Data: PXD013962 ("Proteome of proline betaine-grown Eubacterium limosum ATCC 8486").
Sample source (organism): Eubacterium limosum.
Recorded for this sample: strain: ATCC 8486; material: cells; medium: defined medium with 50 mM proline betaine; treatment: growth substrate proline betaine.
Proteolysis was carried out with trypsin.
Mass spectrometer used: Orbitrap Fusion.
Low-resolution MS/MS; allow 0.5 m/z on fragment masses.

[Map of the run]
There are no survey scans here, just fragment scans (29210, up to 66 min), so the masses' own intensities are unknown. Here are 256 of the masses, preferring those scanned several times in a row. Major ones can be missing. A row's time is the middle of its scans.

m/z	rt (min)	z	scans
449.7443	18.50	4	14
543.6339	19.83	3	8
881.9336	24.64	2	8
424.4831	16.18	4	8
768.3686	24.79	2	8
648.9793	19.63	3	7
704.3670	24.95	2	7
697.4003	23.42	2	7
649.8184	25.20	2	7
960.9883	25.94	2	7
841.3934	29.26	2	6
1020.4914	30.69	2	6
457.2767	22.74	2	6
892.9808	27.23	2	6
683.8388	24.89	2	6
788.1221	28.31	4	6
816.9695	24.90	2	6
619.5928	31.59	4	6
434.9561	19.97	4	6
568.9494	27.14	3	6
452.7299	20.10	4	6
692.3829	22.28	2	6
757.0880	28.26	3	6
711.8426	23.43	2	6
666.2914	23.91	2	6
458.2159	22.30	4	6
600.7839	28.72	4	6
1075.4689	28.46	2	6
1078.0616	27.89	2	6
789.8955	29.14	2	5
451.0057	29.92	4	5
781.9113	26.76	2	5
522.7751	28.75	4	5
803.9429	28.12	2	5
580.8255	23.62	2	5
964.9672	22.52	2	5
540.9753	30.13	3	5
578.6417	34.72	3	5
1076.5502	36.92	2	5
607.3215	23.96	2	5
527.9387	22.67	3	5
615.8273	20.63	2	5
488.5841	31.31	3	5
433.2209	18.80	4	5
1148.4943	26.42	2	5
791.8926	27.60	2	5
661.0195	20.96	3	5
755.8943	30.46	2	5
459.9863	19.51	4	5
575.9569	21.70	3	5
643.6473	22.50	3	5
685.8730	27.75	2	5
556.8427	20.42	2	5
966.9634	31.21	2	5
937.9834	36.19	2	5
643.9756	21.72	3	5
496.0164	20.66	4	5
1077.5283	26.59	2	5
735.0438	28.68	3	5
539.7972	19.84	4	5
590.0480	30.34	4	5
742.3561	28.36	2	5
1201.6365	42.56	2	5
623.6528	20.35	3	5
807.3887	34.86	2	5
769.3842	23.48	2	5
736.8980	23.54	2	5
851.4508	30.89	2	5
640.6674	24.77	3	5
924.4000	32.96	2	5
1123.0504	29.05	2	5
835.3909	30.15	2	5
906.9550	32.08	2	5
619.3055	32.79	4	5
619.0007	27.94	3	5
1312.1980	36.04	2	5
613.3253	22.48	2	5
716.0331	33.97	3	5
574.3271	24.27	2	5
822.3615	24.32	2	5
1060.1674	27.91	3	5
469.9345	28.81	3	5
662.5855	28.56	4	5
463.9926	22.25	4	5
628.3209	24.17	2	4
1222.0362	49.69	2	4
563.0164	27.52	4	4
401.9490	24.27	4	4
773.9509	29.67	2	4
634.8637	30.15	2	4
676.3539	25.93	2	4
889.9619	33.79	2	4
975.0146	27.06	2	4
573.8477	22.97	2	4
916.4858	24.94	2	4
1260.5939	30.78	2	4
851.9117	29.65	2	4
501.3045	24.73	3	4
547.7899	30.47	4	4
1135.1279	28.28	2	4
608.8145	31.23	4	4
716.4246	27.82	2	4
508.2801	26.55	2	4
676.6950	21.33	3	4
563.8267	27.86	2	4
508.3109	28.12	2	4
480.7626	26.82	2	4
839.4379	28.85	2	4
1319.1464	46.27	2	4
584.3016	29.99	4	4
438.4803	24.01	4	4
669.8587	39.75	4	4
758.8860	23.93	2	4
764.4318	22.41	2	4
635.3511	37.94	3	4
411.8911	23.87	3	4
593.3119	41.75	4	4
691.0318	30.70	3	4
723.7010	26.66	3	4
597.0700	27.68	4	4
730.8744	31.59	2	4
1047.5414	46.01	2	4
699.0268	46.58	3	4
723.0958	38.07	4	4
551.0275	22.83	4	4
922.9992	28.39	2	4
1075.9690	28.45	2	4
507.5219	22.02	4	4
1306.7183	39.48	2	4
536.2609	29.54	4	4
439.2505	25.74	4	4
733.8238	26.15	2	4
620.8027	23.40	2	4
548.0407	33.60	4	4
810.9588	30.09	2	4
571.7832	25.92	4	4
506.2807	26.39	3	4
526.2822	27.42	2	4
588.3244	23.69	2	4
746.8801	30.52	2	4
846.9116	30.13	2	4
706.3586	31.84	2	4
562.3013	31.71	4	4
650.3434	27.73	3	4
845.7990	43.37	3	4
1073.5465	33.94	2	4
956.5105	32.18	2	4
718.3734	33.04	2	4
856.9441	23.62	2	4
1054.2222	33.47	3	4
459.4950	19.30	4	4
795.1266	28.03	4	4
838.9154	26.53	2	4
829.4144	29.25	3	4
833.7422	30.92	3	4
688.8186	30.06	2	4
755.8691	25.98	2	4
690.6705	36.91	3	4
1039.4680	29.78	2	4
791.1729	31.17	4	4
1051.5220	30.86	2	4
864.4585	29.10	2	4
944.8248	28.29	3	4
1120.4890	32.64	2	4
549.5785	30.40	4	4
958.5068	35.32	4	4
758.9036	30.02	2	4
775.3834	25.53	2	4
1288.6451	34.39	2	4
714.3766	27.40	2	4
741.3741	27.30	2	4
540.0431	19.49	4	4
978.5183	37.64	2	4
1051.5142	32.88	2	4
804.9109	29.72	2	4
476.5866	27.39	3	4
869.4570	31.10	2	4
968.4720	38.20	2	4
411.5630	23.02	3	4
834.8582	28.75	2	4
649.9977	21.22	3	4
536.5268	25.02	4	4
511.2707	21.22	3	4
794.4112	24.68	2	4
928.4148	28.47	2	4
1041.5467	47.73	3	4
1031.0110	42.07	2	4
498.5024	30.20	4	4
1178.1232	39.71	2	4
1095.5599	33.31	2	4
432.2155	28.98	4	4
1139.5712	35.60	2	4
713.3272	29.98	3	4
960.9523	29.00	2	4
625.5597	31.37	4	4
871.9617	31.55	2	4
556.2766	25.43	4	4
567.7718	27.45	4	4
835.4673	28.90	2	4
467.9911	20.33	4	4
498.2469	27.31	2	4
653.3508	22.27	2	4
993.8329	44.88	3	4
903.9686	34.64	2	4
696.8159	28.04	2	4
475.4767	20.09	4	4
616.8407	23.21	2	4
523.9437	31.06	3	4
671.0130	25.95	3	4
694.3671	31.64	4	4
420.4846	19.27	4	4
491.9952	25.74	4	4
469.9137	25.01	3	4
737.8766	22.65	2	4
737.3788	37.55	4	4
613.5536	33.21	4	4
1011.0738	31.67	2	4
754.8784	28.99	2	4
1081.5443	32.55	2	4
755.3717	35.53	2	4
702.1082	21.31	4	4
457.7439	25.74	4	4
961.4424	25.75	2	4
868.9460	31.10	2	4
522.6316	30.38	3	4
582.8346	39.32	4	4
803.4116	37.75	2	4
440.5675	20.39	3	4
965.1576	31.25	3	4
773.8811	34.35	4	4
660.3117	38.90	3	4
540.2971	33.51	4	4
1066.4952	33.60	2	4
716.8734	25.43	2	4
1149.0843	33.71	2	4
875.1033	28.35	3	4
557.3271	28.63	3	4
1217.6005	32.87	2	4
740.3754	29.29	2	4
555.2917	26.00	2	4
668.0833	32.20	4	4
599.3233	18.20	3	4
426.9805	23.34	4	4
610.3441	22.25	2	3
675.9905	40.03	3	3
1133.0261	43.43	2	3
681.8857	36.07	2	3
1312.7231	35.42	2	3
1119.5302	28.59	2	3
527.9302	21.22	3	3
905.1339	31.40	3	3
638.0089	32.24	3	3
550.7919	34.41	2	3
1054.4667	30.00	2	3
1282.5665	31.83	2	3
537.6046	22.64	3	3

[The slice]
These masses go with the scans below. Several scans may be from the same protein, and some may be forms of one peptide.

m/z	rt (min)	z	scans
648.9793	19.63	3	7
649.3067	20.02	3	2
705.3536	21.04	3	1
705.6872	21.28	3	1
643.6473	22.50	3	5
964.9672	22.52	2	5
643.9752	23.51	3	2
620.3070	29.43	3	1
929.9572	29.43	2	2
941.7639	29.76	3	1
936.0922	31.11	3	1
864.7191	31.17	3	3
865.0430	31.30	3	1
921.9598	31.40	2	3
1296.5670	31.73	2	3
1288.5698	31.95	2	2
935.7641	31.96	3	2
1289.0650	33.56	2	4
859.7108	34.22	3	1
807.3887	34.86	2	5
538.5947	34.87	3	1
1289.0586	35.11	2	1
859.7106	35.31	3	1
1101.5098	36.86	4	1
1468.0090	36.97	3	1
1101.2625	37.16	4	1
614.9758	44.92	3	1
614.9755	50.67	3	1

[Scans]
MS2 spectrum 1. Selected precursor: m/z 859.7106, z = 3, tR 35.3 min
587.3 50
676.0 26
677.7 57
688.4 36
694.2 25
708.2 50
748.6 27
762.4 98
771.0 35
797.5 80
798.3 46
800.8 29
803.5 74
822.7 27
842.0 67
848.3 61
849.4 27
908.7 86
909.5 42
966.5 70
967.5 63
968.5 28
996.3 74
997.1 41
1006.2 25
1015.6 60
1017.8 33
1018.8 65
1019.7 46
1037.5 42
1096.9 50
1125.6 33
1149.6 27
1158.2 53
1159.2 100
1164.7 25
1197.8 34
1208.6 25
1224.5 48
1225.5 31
Rank 1: LMDTSDVTDFVN[Deamidated]NSAYDTPDLDK (0.55); alternatively LMDTSDVTDFVNN[Deamidated]SAYDTPDLDK (0.30)
Annotated peaks (best match): y5 587.3; y6 +T 688.4; y7 +D 803.5; y8 +Y 966.5; y9 +A 1037.5; y12 2+ +N[Deamidated]NS 677.7; y14 2+ +FV 800.8; y16 2+ +TD 908.7; y18 2+ +DV 1015.6; b7 762.4; b10 +TDF 1125.6; b11 +V 1224.5; b14 2+ +N[Deamidated]NS 771.0; b18 2+ 996.3; b15-H2O 2+ 797.5; b21-H2O 2+ 1149.6; b11 M+1 1225.5

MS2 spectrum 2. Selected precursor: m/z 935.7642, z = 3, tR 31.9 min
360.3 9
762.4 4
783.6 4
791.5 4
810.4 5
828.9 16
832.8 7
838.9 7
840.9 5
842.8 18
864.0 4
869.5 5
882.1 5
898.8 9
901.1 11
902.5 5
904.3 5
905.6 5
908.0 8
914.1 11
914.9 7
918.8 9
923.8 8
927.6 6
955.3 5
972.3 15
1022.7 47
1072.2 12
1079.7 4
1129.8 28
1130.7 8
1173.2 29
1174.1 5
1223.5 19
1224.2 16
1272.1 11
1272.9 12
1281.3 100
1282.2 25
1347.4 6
Rank 1: LMDTSDVTDFVNNSAYDTPDLDKTK (0.90)
Annotated peaks: y14 2+ 791.5; y15 2+ +V 840.9; y17 2+ +DF 972.3; y18 2+ +T 1022.7; y19 2+ +V 1072.2; y20 2+ +D 1129.8; y21 2+ +S 1173.2; y22 2+ +T 1223.5; y23 2+ +D 1281.3; b7 762.4; y16-H2O 2+ 905.6; y23-H2O 2+ 1272.1; b3 or y6 2+ 360.3

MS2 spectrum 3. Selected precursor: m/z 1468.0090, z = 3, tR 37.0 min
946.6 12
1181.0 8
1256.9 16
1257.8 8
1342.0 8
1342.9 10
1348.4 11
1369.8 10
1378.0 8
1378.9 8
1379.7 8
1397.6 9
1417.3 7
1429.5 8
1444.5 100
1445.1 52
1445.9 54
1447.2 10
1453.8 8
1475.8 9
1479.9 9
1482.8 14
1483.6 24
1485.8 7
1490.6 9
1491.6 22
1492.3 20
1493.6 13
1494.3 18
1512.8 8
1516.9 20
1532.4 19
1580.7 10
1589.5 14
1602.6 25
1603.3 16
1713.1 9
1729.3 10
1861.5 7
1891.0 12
Rank 1: LMDTSDVTDFVNN[Deamidated]SAYDTPDLDKTKEDFYLPQVAMC[Carbamidomethyl]LK at M+1 (0.40); alternatively LMDTSDVTDFVN[Deamidated]NSAYDTPDLDKTKEDFYLPQVAMC[Carbamidomethyl]LK at M+1 (0.20)
Annotated peaks (best match): y8 946.6; y11 +FYL 1369.8; y21 2+ 1256.9; y26 2+ 1532.4; y27 2+ +N 1589.5; b13 1453.8; b27 2+ 1516.9; y35-H2O 3+ 1342.0; a14 1512.8

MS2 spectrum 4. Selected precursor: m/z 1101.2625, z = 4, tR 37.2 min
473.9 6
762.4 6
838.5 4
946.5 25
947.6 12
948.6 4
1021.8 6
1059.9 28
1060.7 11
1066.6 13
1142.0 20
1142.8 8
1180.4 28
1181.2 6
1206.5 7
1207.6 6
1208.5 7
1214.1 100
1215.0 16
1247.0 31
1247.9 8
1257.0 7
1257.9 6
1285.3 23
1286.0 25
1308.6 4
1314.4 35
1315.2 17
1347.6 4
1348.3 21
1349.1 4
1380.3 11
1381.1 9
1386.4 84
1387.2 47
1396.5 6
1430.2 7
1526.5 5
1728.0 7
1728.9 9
Rank 1: LMDTSDVTDFVNNSAYDTPDLDKTKEDFYLPQVAMC[Carbamidomethyl]LK at M+2 (0.80)
Annotated peaks: y8 946.5; y8 2+ 473.9; y21 2+ 1257.0; y21 3+ 838.5; y22 2+ +D 1314.4; y26 3+ 1021.8; y29 3+ +FVN 1142.0; y30 3+ +D 1180.4; y32 3+ +VT 1247.0; y33 3+ +D 1285.3; y36 3+ +DTS 1386.4; b7 762.4; b30 2+ 1728.0; y27 3+ or y9 1059.9; y36-H2O 3+ or y36-NH3 3+ 1380.3; y8 M+1 947.6

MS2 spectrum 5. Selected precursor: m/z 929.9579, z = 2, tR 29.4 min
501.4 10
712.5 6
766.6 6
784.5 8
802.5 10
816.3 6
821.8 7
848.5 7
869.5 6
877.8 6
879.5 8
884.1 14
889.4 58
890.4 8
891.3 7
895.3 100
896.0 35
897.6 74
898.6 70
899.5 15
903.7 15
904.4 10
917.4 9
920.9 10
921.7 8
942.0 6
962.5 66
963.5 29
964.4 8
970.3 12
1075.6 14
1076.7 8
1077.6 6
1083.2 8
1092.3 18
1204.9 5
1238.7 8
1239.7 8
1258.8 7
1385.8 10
Rank 1: TKEDFYLPQVAM[Oxidation]C[Carbamidomethyl]LK (0.90)
Annotated peaks: y8 962.5; y9 +L 1075.6; y10 +Y 1238.7; y11 +F 1385.8; b6 784.5; b7 +L 897.6; y7-NH3 848.5; b6-H2O 766.6; a7 869.5; b7-H2O or y14 2+ 879.5; parent-H2O 2+ 920.9; y8 M+1 963.5; y9 M+1 1076.7

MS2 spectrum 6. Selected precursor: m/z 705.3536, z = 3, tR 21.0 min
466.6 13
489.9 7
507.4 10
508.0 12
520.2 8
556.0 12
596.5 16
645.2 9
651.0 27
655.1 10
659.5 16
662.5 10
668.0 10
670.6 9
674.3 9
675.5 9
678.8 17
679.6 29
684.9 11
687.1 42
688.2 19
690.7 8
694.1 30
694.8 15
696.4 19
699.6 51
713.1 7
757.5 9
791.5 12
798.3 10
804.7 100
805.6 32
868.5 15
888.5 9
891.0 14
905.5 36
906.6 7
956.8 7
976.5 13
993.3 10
Rank 1: YSQKPTYGNVANSMNVRGK (0.90)
Annotated peaks: y7 791.5; y8 +N 905.5; y9 +A 976.5; y15 2+ 804.7; b4 507.4; b9 2+ 520.2; b12 2+ +VAN 662.5; y8-NH3 888.5; b11-H2O 2+ 596.5; b7 or y16 2+ 868.5; parent-H2O 3+ 699.6; y8 M+1 906.6

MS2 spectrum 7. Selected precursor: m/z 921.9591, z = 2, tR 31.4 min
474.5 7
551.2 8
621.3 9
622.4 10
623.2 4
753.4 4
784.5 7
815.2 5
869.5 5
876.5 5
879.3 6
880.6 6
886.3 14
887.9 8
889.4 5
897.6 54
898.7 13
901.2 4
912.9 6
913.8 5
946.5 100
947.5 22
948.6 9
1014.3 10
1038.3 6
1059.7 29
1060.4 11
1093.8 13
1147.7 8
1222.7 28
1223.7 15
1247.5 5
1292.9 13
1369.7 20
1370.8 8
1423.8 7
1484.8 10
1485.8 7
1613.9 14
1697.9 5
Against scan 5, this peptide measures about 16.00 Da lighter. Shared peaks include that scan's b6 and b7. Shifted by that mass: that scan's y8 to 946.5, y9 to 1059.7, y10 to 1222.7, y11 to 1369.7.
Rank 1: TKEDFYLPQVAMC[Carbamidomethyl]LK (0.99)
Annotated peaks: y4 551.2; y5 +A 622.4; y8 +PQV 946.5; y9 +L 1059.7; y10 +Y 1222.7; y11 +F 1369.7; y12 +D 1484.8; y13 +E 1613.9; b4 474.5; b5 +F 621.3; b6 +Y 784.5; b7 +L 897.6; b11 1292.9; b12 +M 1423.8; b7-NH3 880.6; a7 869.5; b7 M+1 898.7; y8 M+1 947.5; y10 M+1 1223.7; y11 M+1 1370.8; y12 M+1 1485.8

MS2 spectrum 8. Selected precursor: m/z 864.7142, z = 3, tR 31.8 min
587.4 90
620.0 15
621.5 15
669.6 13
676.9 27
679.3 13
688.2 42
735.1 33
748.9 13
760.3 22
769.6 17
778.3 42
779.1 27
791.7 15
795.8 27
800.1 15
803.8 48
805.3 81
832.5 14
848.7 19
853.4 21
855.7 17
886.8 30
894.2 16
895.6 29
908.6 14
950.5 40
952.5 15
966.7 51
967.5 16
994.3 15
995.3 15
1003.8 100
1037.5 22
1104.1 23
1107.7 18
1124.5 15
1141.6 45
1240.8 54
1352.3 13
Rank 1: LM[Oxidation]DTSDVTDFVNNSAYDTPDLDK (0.99)
Annotated peaks: y5 587.4; y6 +T 688.2; y8 +YD 966.7; y9 +A 1037.5; y10 +S 1124.5; y11 2+ +N 620.0; y12 2+ +N 676.9; y14 2+ +FV 800.1; b6 679.3; b10 1141.6; b13 2+ +VNN 735.1; b16 2+ +SAY 895.6; b18 2+ +DT 1003.8; y10-NH3 1107.7; b14-H2O 2+ 769.6; b15-H2O 2+ 805.3; b7 or b14 2+ 778.3; y8 M+1 967.5

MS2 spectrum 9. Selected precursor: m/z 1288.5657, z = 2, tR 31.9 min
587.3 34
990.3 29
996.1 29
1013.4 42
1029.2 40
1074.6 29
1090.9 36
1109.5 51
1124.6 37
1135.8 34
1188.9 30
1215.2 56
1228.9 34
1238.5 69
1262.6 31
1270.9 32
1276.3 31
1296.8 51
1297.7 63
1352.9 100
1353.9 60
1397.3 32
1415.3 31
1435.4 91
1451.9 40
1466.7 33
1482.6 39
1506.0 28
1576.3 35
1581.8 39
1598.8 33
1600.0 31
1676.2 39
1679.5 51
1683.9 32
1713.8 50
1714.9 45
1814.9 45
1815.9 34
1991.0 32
Rank 1: LMDTSDVTDFVNNSAYDTPDLDK (0.90)
Annotated peaks: y5 587.3; y10 1124.6; y11 +N 1238.5; y12 +N 1352.9; y13 +V 1451.9; y14 +F 1598.8; y15 +D 1713.8; y16 +T 1814.9; y20 2+ 1109.5; y12 M+1 1353.9; y15 M+1 1714.9; y16 M+1 1815.9

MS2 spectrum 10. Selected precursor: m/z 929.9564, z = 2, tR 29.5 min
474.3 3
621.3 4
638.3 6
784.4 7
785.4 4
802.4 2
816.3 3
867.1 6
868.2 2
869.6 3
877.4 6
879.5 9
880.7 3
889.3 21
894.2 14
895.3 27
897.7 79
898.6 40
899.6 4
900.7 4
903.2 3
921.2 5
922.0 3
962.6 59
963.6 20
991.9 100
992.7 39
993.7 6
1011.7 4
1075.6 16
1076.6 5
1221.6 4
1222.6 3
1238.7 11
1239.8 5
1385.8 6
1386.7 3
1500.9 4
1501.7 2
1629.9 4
The same precursor as scan 5 and at about the same time. Recurring here: scan 5's b6, y8, y9, y10 and y11.
Rank 1: TKEDFYLPQVAM[Oxidation]C[Carbamidomethyl]LK (0.99)
Annotated peaks: y5 638.3; y8 +PQV 962.6; y9 +L 1075.6; y10 +Y 1238.7; y11 +F 1385.8; y12 +D 1500.9; y13 +E 1629.9; b4 474.3; b6 +FY 784.4; a7 869.6; b7-H2O or y14 2+ 879.5; parent-H2O 2+ 921.2; b6 M+1 785.4; y8 M+1 963.6; y9 M+1 1076.6; y10 M+1 1239.8; y11 M+1 1386.7; y12 M+1 1501.7

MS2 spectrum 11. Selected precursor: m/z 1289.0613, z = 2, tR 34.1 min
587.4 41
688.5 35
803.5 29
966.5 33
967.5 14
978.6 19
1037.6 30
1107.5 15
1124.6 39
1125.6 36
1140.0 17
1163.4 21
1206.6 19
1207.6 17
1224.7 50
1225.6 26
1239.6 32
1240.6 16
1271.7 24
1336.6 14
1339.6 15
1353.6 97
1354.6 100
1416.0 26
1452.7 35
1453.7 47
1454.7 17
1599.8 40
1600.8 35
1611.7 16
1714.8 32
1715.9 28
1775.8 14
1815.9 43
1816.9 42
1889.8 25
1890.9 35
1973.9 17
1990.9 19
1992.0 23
Relative to scan 8, the neutral mass is about 15.01 Da lighter. The peaks in common include that scan's y5, y6, y8, y9 and y10.
Rank 1: LMDTSDVTDFVNN[Deamidated]SAYDTPDLDK (0.85); alternatively LMDTSDVTDFVN[Deamidated]NSAYDTPDLDK (0.15)
Annotated peaks (best match): y5 587.4; y6 +T 688.5; y7 +D 803.5; y8 +Y 966.5; y9 +A 1037.6; y10 +S 1124.6; y11 +N[Deamidated] 1239.6; y12 +N 1353.6; y13 +V 1452.7; y14 +F 1599.8; y15 +D 1714.8; y16 +T 1815.9; b9 978.6; b11 +FV 1224.7; b13 +NN[Deamidated] 1453.7; b15 +SA 1611.7; b17 +YD 1889.8; b18 +T 1990.9; y12-NH3 1336.6; b11-H2O 1206.6; b18-NH3 1973.9; b10-H2O or y10-NH3 1107.5; y8 M+1 967.5; b11-H2O M+1 1207.6; b11 M+1 1225.6; y11 M+1 1240.6; y12 M+1 1354.6; b13 M+1 1454.7; y14 M+1 1600.8; y15 M+1 1715.9; y16 M+1 1816.9; b17 M+1 1890.9; b18 M+1 1992.0

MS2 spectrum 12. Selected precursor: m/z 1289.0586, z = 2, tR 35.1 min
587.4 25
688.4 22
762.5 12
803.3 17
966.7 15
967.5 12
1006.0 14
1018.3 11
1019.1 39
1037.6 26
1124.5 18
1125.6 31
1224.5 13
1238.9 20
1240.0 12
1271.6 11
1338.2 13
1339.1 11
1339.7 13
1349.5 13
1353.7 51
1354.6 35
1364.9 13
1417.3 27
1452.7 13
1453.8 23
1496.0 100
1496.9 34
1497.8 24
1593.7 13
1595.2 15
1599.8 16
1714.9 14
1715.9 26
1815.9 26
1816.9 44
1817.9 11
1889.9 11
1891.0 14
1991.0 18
Same precursor as scan 11. A modification may sit on another residue here, which would move the fragments between the two sites. Recurring here: that scan's y8, y9, y10, y12, y13, y14, y15 and y16.
Rank 1: LMDTSDVTDFVN[Deamidated]NSAYDTPDLDK (0.65); alternatively LMDTSDVTDFVNN[Deamidated]SAYDTPDLDK (0.30)
Annotated peaks (best match): y5 587.4; y6 +T 688.4; y7 +D 803.3; y8 +Y 966.7; y9 +A 1037.6; y10 +S 1124.5; y12 +N[Deamidated]N 1353.7; y13 +V 1452.7; y14 +F 1599.8; y15 +D 1714.9; y16 +T 1815.9; b7 762.5; b10 +TDF 1125.6; b11 +V 1224.5; b12 +N[Deamidated] 1339.7; b13 +N 1453.8; b17 1889.9; b18 +T 1991.0; b15-H2O 1593.7; y12 M+1 1354.6; b17 M+1 1891.0

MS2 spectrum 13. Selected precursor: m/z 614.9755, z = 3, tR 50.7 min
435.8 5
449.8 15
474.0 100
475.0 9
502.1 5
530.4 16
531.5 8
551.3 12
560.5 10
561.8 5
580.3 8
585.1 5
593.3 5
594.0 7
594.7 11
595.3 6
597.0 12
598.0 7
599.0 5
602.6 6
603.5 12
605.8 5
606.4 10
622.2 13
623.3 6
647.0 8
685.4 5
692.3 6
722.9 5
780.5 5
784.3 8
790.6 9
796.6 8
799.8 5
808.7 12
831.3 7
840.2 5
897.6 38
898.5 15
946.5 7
Same neutral mass as scan 7, at another charge, but 19 min later. The peaks in common include that scan's b6, b7, y4, y5 and y8.
Rank 1: TKEDFYLPQVAMC[Carbamidomethyl]LK (0.90)
Annotated peaks: y4 551.3; y5 +A 622.2; y8 +PQV 946.5; y8 2+ 474.0; y9 2+ +L 530.4; y11 2+ +FY 685.4; b6 784.3; b7 +L 897.6; b9 2+ +PQ 561.8; b11 2+ +VA 647.0; y5 M+1 623.3; b7 M+1 898.5

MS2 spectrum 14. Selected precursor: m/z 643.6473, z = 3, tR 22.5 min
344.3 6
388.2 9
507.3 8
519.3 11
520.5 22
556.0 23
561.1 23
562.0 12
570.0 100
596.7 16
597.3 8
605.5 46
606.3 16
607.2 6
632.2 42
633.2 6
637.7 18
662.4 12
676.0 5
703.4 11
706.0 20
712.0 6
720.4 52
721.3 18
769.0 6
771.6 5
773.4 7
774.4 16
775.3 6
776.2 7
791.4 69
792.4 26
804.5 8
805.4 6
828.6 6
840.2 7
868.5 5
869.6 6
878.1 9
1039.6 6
Relative to scan 6, this peptide measures about 185.12 Da lighter. Shared peaks include scan 6's b4, b9 2+ and b12 2+. Moved by the same mass, divided by the ion's charge: scan 6's y7 to 606.3 (y5 here), y8 to 720.4 (y6 here), y9 to 791.4 (y7 here), y15 2+ to 712.0 (y13 2+ here).
Rank 1: YSQKPTYGNVANSMNVR (0.99)
Annotated peaks: y3 +NVR 388.2; y4 +M 519.3; y5 +S 606.3; y6 +N 720.4; y7 +A 791.4; y13 2+ 712.0; y14 2+ +K 776.2; y15 2+ +Q 840.2; b4 507.3; b7 +PTY 868.5; b9 +GN 1039.6; b9 2+ 520.5; b10 2+ +V 570.0; b11 2+ +A 605.5; b12 2+ +N 662.4; b13 2+ +S 706.0; b14 2+ +M 771.6; b15 2+ +N 828.6; b16 2+ +V 878.1; y7-H2O 773.4; y7-NH3 774.4; parent-H2O 3+ 637.7; y5 M+1 607.2; y6 M+1 721.3; y7-NH3 M+1 775.3; y7 M+1 792.4

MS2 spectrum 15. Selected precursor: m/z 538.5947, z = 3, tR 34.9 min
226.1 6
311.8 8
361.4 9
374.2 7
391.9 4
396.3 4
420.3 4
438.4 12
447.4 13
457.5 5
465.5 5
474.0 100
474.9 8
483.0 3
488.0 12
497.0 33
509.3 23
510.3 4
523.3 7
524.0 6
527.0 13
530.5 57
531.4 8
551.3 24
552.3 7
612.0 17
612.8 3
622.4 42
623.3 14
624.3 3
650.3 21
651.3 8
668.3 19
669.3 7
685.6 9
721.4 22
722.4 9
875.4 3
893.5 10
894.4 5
Relative to scan 7, the neutral mass is about 229.14 Da lighter. The peaks in common include that scan's y4 and y5. Shifted by that mass: that scan's b7 to 668.3 (b5 here).
Rank 1: EDFYLPQVAMC[Carbamidomethyl]LK (0.99)
Annotated peaks: y3 +C[Carbamidomethyl]LK 420.3; y4 +M 551.3; y5 +A 622.4; y5 2+ 311.8; y6 +V 721.4; y6 2+ 361.4; y8 2+ +PQ 474.0; y9 2+ +L 530.5; y10 2+ +Y 612.0; y11 2+ +F 685.6; b5 668.3; b7 +PQ 893.5; b7 2+ 447.4; b8 2+ +V 497.0; b5-H2O 650.3; b7-H2O 875.4; b7-H2O 2+ 438.4; b8-H2O 2+ 488.0; b9-H2O 2+ 523.3; y4 M+1 552.3; y5 M+1 623.3; b5-H2O M+1 651.3; b5 M+1 669.3; y6 M+1 722.4; b7 M+1 894.4

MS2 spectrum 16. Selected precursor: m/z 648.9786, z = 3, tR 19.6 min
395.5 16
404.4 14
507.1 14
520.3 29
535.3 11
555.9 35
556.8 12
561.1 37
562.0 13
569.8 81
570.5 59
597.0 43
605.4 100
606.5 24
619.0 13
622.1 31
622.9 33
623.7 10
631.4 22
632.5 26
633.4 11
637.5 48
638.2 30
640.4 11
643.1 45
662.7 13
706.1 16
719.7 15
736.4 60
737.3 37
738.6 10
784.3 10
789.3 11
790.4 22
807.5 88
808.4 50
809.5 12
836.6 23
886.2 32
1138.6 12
Against scan 14, this peptide measures about 15.99 Da heavier. Recurring here: that scan's b4, b9 2+, b10 2+, b11 2+ and b13 2+. Shifted by that mass, divided by the ion's charge: scan 14's b15 2+ to 836.6, b16 2+ to 886.2, y4 to 535.3, y5 to 622.1, y6 to 736.4.
Rank 1: YSQKPTYGNVANSM[Oxidation]NVR (0.99)
Annotated peaks: y4 535.3; y5 +S 622.1; y6 +N 736.4; y7 +A 807.5; y7 2+ 404.4; y14 2+ 784.3; b4 507.1; b9 2+ 520.3; b10 +V 1138.6; b10 2+ 569.8; b11 2+ +A 605.4; b13 2+ +NS 706.1; b15 2+ +M[Oxidation]N 836.6; b16 2+ +V 886.2; y7-H2O 789.3; y7-NH3 790.4; b12 2+ or y12-H2O 2+ 662.7; parent-H2O 3+ 643.1; y6 M+1 737.3; y7 M+1 808.4

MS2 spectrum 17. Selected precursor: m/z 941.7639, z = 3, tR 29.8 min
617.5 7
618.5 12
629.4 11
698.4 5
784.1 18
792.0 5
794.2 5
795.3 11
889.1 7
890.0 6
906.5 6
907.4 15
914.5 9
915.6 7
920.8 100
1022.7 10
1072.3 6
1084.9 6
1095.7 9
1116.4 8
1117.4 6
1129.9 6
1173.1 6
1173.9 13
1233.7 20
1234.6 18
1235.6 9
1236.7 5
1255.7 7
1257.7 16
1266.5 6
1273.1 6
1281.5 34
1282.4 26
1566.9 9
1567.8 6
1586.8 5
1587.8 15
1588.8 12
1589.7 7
Rank 1: LM[Oxidation]DTSDVTDFVNNSAYDTPDLDKTK at M+2 (0.90)
Annotated peaks: y11 1266.5; y16 2+ 914.5; y18 2+ +TD 1022.7; y19 2+ +V 1072.3; y20 2+ +D 1129.9; y21 2+ +S 1173.1; y23 2+ +DT 1281.5

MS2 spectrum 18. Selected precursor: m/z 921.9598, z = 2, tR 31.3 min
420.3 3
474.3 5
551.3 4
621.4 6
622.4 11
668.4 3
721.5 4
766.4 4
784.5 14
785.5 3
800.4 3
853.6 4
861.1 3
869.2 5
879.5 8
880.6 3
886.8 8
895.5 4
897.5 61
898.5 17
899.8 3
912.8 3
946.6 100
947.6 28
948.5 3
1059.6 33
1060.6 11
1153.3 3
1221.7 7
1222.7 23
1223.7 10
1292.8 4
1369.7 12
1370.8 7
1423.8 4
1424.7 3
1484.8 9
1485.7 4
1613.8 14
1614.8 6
The same neutral mass as scan 13, at another charge, but 19 min earlier. Recurring here: that scan's b6, b7, y4, y5 and y8.
Rank 1: TKEDFYLPQVAMC[Carbamidomethyl]LK (0.99)
Annotated peaks: y3 +C[Carbamidomethyl]LK 420.3; y4 +M 551.3; y5 +A 622.4; y6 +V 721.5; y8 +PQ 946.6; y9 +L 1059.6; y10 +Y 1222.7; y11 +F 1369.7; y12 +D 1484.8; y13 +E 1613.8; b4 474.3; b5 +F 621.4; b6 +Y 784.5; b7 +L 897.5; b10 +PQV 1221.7; b11 +A 1292.8; b12 +M 1423.8; b6-H2O 766.4; b7-H2O 879.5; b6 M+1 785.5; b7 M+1 898.5; y8 M+1 947.6; y9 M+1 1060.6; y10 M+1 1223.7; y11 M+1 1370.8; b12 M+1 1424.7; y12 M+1 1485.7; y13 M+1 1614.8

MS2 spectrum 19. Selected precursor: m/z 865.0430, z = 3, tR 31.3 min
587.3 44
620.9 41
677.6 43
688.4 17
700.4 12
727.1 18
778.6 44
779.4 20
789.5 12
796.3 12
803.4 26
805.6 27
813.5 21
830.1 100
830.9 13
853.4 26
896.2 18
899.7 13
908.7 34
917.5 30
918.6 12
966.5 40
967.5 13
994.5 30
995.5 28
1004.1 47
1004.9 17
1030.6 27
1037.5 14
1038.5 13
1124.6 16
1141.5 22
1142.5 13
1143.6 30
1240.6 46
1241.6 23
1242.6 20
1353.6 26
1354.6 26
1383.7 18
Compared with scan 8, this peptide measures about 0.99 Da heavier. The peaks in common include scan 8's b10, b18 2+, y5, y6, y8, y9 and y10.
Rank 1: LM[Oxidation]DTSDVTDFVNN[Deamidated]SAYDTPDLDK (0.70); alternatively LM[Oxidation]DTSDVTDFVN[Deamidated]NSAYDTPDLDK (0.25)
Annotated peaks (best match): y5 587.3; y6 +T 688.4; y7 +D 803.4; y8 +Y 966.5; y9 +A 1037.5; y10 +S 1124.6; y12 +NN[Deamidated] 1353.6; y12 2+ 677.6; y13 2+ +V 727.1; y16 2+ +TDF 908.7; b9 994.5; b10 +F 1141.5; b11 2+ +V 620.9; b16 2+ 896.2; b18 2+ +DT 1004.1; b15-H2O 2+ 805.6; b7 or b14 2+ 778.6; b11 or y22 2+ 1240.6; y8 M+1 967.5; b10 M+1 1142.5

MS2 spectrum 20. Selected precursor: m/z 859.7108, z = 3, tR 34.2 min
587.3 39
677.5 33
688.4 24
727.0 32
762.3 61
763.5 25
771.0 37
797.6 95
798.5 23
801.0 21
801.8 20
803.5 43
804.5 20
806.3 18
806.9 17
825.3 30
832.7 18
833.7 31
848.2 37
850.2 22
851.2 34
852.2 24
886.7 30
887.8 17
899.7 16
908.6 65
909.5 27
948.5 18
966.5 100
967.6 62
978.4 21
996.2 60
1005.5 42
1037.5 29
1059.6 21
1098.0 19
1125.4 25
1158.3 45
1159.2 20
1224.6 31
Same neutral mass as scan 11, in a different charge state and at about the same time. A modification may sit on another residue here, which would move the fragments between the two sites. The peaks in common include scan 11's b9, b11, y5, y6, y7, y8 and y9.
Rank 1: LMDTSDVTDFVN[Deamidated]NSAYDTPDLDK (0.55); alternatively LMDTSDVTDFVNN[Deamidated]SAYDTPDLDK (0.35)
Annotated peaks (best match): y5 587.3; y6 +T 688.4; y7 +D 803.5; y8 +Y 966.5; y9 +A 1037.5; y12 2+ +N[Deamidated]NS 677.5; y13 2+ +V 727.0; y16 2+ +TDF 908.6; b7 762.3; b9 +TD 978.4; b10 +F 1125.4; b11 +V 1224.6; b14 2+ +N[Deamidated]NS 771.0; b15 2+ +A 806.3; b18 2+ +YDT 996.2; y8-H2O 948.5; b15-H2O 2+ 797.6; b7 M+1 763.5; y7 M+1 804.5; y8 M+1 967.6

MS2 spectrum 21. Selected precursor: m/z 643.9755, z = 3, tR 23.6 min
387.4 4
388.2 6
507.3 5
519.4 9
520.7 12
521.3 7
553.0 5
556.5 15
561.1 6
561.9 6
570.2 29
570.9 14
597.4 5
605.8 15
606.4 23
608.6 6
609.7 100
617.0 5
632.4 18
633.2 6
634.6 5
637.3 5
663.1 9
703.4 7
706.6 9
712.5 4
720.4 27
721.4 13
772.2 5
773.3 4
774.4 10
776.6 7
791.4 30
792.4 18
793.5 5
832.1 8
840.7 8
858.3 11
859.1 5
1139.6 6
Against scan 14, this peptide measures about 0.98 Da heavier. Shared peaks include that scan's y3, y4, y5, y6, y7, y13 2+, y14 2+ and y15 2+.
Rank 1: YSQKPTYGN[Deamidated]VANSMNVR (0.85)
Annotated peaks: y3 +NVR 388.2; y4 +M 519.4; y5 +S 606.4; y6 +N 720.4; y7 +A 791.4; y13 2+ 712.5; y14 2+ +K 776.6; y15 2+ +Q 840.7; b4 507.3; b9 2+ 520.7; b10 +V 1139.6; b10 2+ 570.2; b11 2+ +A 605.8; b12 2+ +N 663.1; b13 2+ +S 706.6; b14 2+ +M 772.2; y7-NH3 774.4; y6 M+1 721.4; y7 M+1 792.4

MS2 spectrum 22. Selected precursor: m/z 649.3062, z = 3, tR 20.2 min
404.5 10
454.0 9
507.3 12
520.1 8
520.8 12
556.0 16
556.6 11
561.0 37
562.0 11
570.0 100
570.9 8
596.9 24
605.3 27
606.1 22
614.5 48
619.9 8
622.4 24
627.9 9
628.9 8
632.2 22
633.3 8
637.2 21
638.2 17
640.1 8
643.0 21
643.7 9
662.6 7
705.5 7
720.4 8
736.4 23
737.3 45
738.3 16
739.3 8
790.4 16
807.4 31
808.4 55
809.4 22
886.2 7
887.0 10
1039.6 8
Compared with scan 16, this peptide measures about 0.98 Da heavier. Shared peaks include scan 16's b4, b9 2+, b10 2+, b16 2+ and y5.
Rank 1: YSQKPTYGNVAN[Deamidated]SM[Oxidation]NVR (0.75); alternatively YSQKPTYGNVANSM[Oxidation]N[Deamidated]VR (0.05)
Annotated peaks (best match): y5 622.4; y6 +N[Deamidated] 737.3; y7 +A 808.4; b4 507.3; b6 +PT 705.5; b9 +YGN 1039.6; b9 2+ 520.1; b10 2+ +V 570.0; b16 2+ 886.2; y7-H2O 790.4; b10-H2O 2+ 561.0; b11 2+ or y5-NH3 605.3; y13 2+ or y6-NH3 720.4; parent-H2O 3+ 643.7; y6 M+1 738.3; y7 M+1 809.4

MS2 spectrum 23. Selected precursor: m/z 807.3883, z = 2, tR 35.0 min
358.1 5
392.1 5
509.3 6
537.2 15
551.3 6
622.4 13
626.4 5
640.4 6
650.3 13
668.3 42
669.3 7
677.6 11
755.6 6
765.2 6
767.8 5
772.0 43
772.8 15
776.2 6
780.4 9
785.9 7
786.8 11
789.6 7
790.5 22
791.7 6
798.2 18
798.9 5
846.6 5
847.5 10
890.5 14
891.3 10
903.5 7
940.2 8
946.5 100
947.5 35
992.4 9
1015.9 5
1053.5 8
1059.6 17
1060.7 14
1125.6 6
The same neutral mass as scan 15, in a different charge state and at about the same time. The peaks in common include that scan's b5, y4 and y5.
Rank 1: EDFYLPQVAMC[Carbamidomethyl]LK (0.99)
Annotated peaks: y4 551.3; y5 +A 622.4; y8 +PQV 946.5; y9 +L 1059.6; b3 +EDF 392.1; b5 +YL 668.3; b8 +PQV 992.4; b4-H2O 537.2; b5-H2O 650.3; a5 640.4; parent-H2O 2+ 798.2; b5 M+1 669.3; y8 M+1 947.5; y9 M+1 1060.7

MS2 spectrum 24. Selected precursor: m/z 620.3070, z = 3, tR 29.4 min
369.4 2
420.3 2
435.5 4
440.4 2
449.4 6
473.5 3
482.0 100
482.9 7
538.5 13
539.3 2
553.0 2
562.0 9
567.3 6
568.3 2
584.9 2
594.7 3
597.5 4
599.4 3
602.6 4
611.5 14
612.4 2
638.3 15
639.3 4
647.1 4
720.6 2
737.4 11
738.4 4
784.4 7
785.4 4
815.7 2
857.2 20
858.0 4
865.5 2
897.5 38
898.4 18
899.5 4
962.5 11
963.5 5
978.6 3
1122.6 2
The same neutral mass as scan 10, in a different charge state and at about the same time. Recurring here: scan 10's b6, y5 and y8.
Rank 1: TKEDFYLPQVAM[Oxidation]C[Carbamidomethyl]LK (0.99)
Annotated peaks: y3 +C[Carbamidomethyl]LK 420.3; y4 +M[Oxidation] 567.3; y5 +A 638.3; y6 +V 737.4; y7 +Q 865.5; y8 +P 962.5; y8 2+ 482.0; y9 2+ +L 538.5; b6 784.4; b7 +L 897.5; b7 2+ 449.4; b9 +PQ 1122.6; b9 2+ 562.0; b10 2+ +V 611.5; b11 2+ +A 647.1; b14 2+ +M[Oxidation]C[Carbamidomethyl]L 857.2; y4 M+1 568.3; y5 M+1 639.3; y6 M+1 738.4; b6 M+1 785.4; b7 M+1 898.4; y8 M+1 963.5

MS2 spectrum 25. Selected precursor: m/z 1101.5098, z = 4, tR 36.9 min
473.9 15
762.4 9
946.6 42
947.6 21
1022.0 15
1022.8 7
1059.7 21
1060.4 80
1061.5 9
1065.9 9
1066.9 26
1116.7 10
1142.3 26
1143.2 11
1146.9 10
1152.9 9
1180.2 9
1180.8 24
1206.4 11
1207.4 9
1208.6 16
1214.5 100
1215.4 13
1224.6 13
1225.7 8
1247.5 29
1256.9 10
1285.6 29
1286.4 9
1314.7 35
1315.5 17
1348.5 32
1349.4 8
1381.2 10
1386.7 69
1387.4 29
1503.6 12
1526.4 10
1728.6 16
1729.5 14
Rank 1: LMDTSDVTDFVNN[Deamidated]SAYDTPDLDKTKEDFYLPQVAMC[Carbamidomethyl]LK at M+2 (0.40); alternatively LMDTSDVTDFVN[Deamidated]NSAYDTPDLDKTKEDFYLPQVAMC[Carbamidomethyl]LK at M+2 (0.35); alternatively LMDTSDVTDFVNNSAYDTPDLDKTKEDFYLPQ[Deamidated]VAMC[Carbamidomethyl]LK at M+2 (0.10)
Annotated peaks (best match): y8 946.6; y8 2+ 473.9; y9 +L 1059.7; y20 2+ 1206.4; y21 2+ +T 1256.9; y26 3+ 1022.0; y29 3+ +FVN 1142.3; y33 3+ 1285.6; y35 3+ +TS 1348.5; b7 762.4; b11 1224.6; b30 2+ 1728.6; b30 3+ 1152.9; y36 3+ or y23-H2O 2+ 1386.7; y8 M+1 947.6; b11 M+1 1225.7

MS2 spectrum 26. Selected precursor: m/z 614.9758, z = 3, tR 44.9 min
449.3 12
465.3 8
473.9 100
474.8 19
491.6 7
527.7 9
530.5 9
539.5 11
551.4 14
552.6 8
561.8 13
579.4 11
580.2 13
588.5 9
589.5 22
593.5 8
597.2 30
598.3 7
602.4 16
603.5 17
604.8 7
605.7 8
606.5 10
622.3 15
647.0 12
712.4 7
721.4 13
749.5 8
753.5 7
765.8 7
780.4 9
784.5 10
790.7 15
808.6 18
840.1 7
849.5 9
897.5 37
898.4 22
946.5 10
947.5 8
The same neutral mass as scan 18, at another charge, but 14 min later. Recurring here: scan 18's b6, b7, y4, y5, y6 and y8.
Rank 1: TKEDFYLPQVAMC[Carbamidomethyl]LK (0.99)
Annotated peaks: y4 551.4; y5 +A 622.3; y6 +V 721.4; y7 +Q 849.5; y8 +P 946.5; y8 2+ 473.9; y9 2+ +L 530.5; b6 784.5; b7 +L 897.5; b7 2+ 449.3; b9 2+ +PQ 561.8; b11 2+ +VA 647.0; b12 2+ +M 712.4; b14-H2O 2+ 840.1; b7 M+1 898.4; y8 M+1 947.5

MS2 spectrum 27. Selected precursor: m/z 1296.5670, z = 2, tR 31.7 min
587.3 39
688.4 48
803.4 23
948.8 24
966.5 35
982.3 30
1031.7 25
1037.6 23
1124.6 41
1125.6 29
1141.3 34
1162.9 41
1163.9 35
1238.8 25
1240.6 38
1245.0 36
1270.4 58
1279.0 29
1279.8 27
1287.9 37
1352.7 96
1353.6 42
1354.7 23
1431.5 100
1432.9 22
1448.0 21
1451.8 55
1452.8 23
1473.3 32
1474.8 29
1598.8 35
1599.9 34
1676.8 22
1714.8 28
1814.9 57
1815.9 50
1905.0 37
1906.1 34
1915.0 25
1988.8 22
The same neutral mass as scan 8, at another charge and at about the same time. Shared peaks include scan 8's y5, y6, y8, y9 and y10.
Rank 1: LM[Oxidation]DTSDVTDFVNNSAYDTPDLDK (0.99)
Annotated peaks: y5 587.3; y6 +T 688.4; y7 +D 803.4; y8 +Y 966.5; y9 +A 1037.6; y10 +S 1124.6; y11 +N 1238.8; y12 +N 1352.7; y13 +V 1451.8; y14 +F 1598.8; y16 +TD 1814.9; b11 1240.6; y17-H2O 2+ 948.8; b18-NH3 1988.8; parent-H2O 2+ 1287.9; y10 M+1 1125.6; y12 M+1 1353.6; y13 M+1 1452.8; y14 M+1 1599.9; y16 M+1 1815.9

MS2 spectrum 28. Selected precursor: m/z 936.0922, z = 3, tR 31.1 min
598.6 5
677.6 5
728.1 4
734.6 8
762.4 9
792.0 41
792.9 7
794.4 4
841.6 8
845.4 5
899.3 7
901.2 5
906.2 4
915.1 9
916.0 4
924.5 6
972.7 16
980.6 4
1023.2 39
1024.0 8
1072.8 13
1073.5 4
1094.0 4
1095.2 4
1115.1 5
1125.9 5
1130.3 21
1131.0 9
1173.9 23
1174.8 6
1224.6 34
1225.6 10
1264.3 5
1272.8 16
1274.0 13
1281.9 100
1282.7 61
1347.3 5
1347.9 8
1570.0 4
Rank 1: LMDTSDVTDFVN[Deamidated]NSAYDTPDLDKTK (0.45); alternatively LMDTSDVTDFVNN[Deamidated]SAYDTPDLDKTK (0.40)
Annotated peaks (best match): y12 2+ 677.6; y13 2+ +N 734.6; y14 2+ +N[Deamidated] 792.0; y15 2+ +V 841.6; y16 2+ +F 915.1; y17 2+ +D 972.7; y18 2+ +T 1023.2; y19 2+ +V 1072.8; y20 2+ +D 1130.3; y21 2+ +S 1173.9; y23 2+ +DT 1281.9; y24 2+ +M 1347.3; b7 762.4; b11 1224.6; y23-H2O 2+ 1272.8; b8-H2O 845.4; b11 M+1 1225.6

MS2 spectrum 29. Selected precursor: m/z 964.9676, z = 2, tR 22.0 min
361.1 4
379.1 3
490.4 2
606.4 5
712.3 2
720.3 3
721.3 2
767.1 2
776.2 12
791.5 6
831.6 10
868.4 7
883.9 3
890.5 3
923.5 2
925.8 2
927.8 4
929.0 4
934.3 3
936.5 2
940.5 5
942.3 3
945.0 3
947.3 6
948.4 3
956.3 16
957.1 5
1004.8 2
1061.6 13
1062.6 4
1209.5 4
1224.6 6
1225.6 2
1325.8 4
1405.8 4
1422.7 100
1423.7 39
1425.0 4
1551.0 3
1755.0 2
The same neutral mass as scan 14, in a different charge state and at about the same time. The peaks in common include that scan's b7, y5, y6, y7 and y14 2+.
Rank 1: YSQKPTYGNVANSMNVR (0.99)
Annotated peaks: y5 606.4; y6 +N 720.3; y7 +A 791.5; y8 +V 890.5; y10 +GN 1061.6; y11 +Y 1224.6; y12 +T 1325.8; y13 +P 1422.7; y14 2+ +K 776.2; b3 +YSQ 379.1; b7 868.4; b16 1755.0; b3-H2O 361.1; parent-H2O 2+ 956.3; y6 M+1 721.3; y10 M+1 1062.6; y11 M+1 1225.6; y13 M+1 1423.7

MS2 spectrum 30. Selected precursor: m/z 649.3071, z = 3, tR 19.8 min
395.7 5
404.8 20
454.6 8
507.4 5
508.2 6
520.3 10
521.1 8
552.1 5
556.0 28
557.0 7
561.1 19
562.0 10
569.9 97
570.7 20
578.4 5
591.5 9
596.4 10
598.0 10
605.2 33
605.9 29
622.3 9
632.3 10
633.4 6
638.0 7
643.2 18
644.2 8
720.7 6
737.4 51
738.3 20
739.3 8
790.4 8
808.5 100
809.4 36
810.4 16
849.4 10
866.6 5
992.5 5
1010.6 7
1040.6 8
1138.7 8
Relative to scan 16, this peptide measures about 0.99 Da heavier. Recurring here: scan 16's b4, b9 2+, b10, b10 2+, b11 2+, y5 and y7 2+.
Rank 1: YSQKPTYGNVAN[Deamidated]SM[Oxidation]NVR (0.75); alternatively YSQKPTYGNVANSM[Oxidation]N[Deamidated]VR (0.15)
Annotated peaks (best match): y5 622.3; y6 +N[Deamidated] 737.4; y7 +A 808.5; y7 2+ 404.8; y13 2+ 720.7; b4 507.4; b9 2+ 520.3; b10 +V 1138.7; b10 2+ 569.9; b11 2+ +A 605.2; y7-H2O 790.4; b10-H2O 2+ 561.1; b11-H2O 2+ 596.4; y6 M+1 738.3; y7 M+1 809.4

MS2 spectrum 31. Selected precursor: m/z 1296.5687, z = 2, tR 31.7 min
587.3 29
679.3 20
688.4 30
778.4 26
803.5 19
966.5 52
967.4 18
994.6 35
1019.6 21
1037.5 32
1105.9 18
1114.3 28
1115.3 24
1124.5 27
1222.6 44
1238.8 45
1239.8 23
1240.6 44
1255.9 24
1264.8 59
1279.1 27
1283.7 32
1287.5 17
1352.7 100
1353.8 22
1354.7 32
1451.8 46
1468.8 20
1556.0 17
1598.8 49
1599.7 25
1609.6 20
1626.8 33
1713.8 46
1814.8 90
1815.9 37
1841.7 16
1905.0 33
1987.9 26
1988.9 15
Same neutral mass as scan 8, at another charge and at about the same time. Recurring here: that scan's b6, y5, y6, y8, y9 and y10.
Rank 1: LM[Oxidation]DTSDVTDFVNNSAYDTPDLDK (0.99)
Annotated peaks: y5 587.3; y6 +T 688.4; y7 +D 803.5; y8 +Y 966.5; y9 +A 1037.5; y10 +S 1124.5; y11 +N 1238.8; y12 +N 1352.7; y13 +V 1451.8; y14 +F 1598.8; y15 +D 1713.8; y16 +T 1814.8; b6 679.3; b7 +V 778.4; b9 +TD 994.6; b11 +FV 1240.6; b12 +N 1354.7; b13 +N 1468.8; b15 +SA 1626.8; b17 +YD 1905.0; y9-H2O 1019.6; b11-H2O 1222.6; b18-H2O 1987.9; parent-H2O 2+ 1287.5; y8 M+1 967.4; y11 M+1 1239.8; y12 M+1 1353.8; y14 M+1 1599.7; y16 M+1 1815.9

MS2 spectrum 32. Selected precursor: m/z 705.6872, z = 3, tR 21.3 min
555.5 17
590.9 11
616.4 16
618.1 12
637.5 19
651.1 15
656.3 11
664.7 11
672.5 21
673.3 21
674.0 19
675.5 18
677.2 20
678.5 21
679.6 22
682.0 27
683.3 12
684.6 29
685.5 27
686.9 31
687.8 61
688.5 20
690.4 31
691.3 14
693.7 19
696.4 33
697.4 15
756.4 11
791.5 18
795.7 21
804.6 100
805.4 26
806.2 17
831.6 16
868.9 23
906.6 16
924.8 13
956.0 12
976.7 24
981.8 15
Rank 1: YSQKPTYGNVANSMNVRGK at M+1 (0.65)
Annotated peaks: y7 791.5; y9 +AN 976.7; y15 2+ 804.6; b17 2+ 956.0; y5-H2O 555.5

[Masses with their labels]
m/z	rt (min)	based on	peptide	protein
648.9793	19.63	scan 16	YSQKPTYGNVANSM[Oxidation]NVR	mtpB
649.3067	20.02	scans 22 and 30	YSQKPTYGNVAN[Deamidated]SM[Oxidation]NVR (site uncertain)	mtpB
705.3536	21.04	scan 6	YSQKPTYGNVANSMNVRGK	mtpB
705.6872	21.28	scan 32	YSQKPTYGNVANSMNVRGK at M+1 (uncertain)	mtpB, if the peptide is right
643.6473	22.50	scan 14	YSQKPTYGNVANSMNVR	mtpB
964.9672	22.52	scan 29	YSQKPTYGNVANSMNVR	mtpB
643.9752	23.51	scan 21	YSQKPTYGN[Deamidated]VANSMNVR	mtpB
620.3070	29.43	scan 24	TKEDFYLPQVAM[Oxidation]C[Carbamidomethyl]LK	mtpB
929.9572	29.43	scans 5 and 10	TKEDFYLPQVAM[Oxidation]C[Carbamidomethyl]LK	mtpB
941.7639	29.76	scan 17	LM[Oxidation]DTSDVTDFVNNSAYDTPDLDKTK at M+2	mtpB
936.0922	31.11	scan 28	LMDTSDVTDFVN[Deamidated]NSAYDTPDLDKTK (site uncertain)	mtpB
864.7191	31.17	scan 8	LM[Oxidation]DTSDVTDFVNNSAYDTPDLDK	mtpB
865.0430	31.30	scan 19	LM[Oxidation]DTSDVTDFVNN[Deamidated]SAYDTPDLDK (site uncertain)	mtpB
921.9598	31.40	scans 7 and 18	TKEDFYLPQVAMC[Carbamidomethyl]LK	mtpB
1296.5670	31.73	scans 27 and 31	LM[Oxidation]DTSDVTDFVNNSAYDTPDLDK	mtpB
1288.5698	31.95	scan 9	LMDTSDVTDFVNNSAYDTPDLDK	mtpB
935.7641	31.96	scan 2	LMDTSDVTDFVNNSAYDTPDLDKTK	mtpB
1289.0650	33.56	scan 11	LMDTSDVTDFVNN[Deamidated]SAYDTPDLDK (site uncertain)	mtpB
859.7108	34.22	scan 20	LMDTSDVTDFVN[Deamidated]NSAYDTPDLDK (site uncertain)	mtpB
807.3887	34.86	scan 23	EDFYLPQVAMC[Carbamidomethyl]LK	mtpB
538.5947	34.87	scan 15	EDFYLPQVAMC[Carbamidomethyl]LK	mtpB
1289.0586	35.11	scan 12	LMDTSDVTDFVN[Deamidated]NSAYDTPDLDK (site uncertain)	mtpB
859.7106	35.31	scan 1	LMDTSDVTDFVN[Deamidated]NSAYDTPDLDK (site uncertain)	mtpB
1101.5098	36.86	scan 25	LMDTSDVTDFVNN[Deamidated]SAYDTPDLDKTKEDFYLPQVAMC[Carbamidomethyl]LK at M+2 (uncertain)	mtpB
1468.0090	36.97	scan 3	LMDTSDVTDFVNN[Deamidated]SAYDTPDLDKTKEDFYLPQVAMC[Carbamidomethyl]LK at M+1 (only a guess)	mtpB, if the peptide is right
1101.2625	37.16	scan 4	LMDTSDVTDFVNNSAYDTPDLDKTKEDFYLPQVAMC[Carbamidomethyl]LK at M+2 (uncertain)	mtpB, if the peptide is right
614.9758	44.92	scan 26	TKEDFYLPQVAMC[Carbamidomethyl]LK	mtpB
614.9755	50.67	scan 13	TKEDFYLPQVAMC[Carbamidomethyl]LK	mtpB

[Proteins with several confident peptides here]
- Scans 1, 2, 5, 6, 7, 8, 9, 10, 11, 12, 13, 14, 15, 16, 17, 18, 19, 20, 21, 22, 23, 24, 25, 26, 27, 28, 29, 30 and 31: 7 peptides of Proline betaine:corrinoid methyltransferase (mtpB, P0DX09). These scans cover residues 123-179 of its 485 residues. Scans 3, 4 and 32 may belong here too.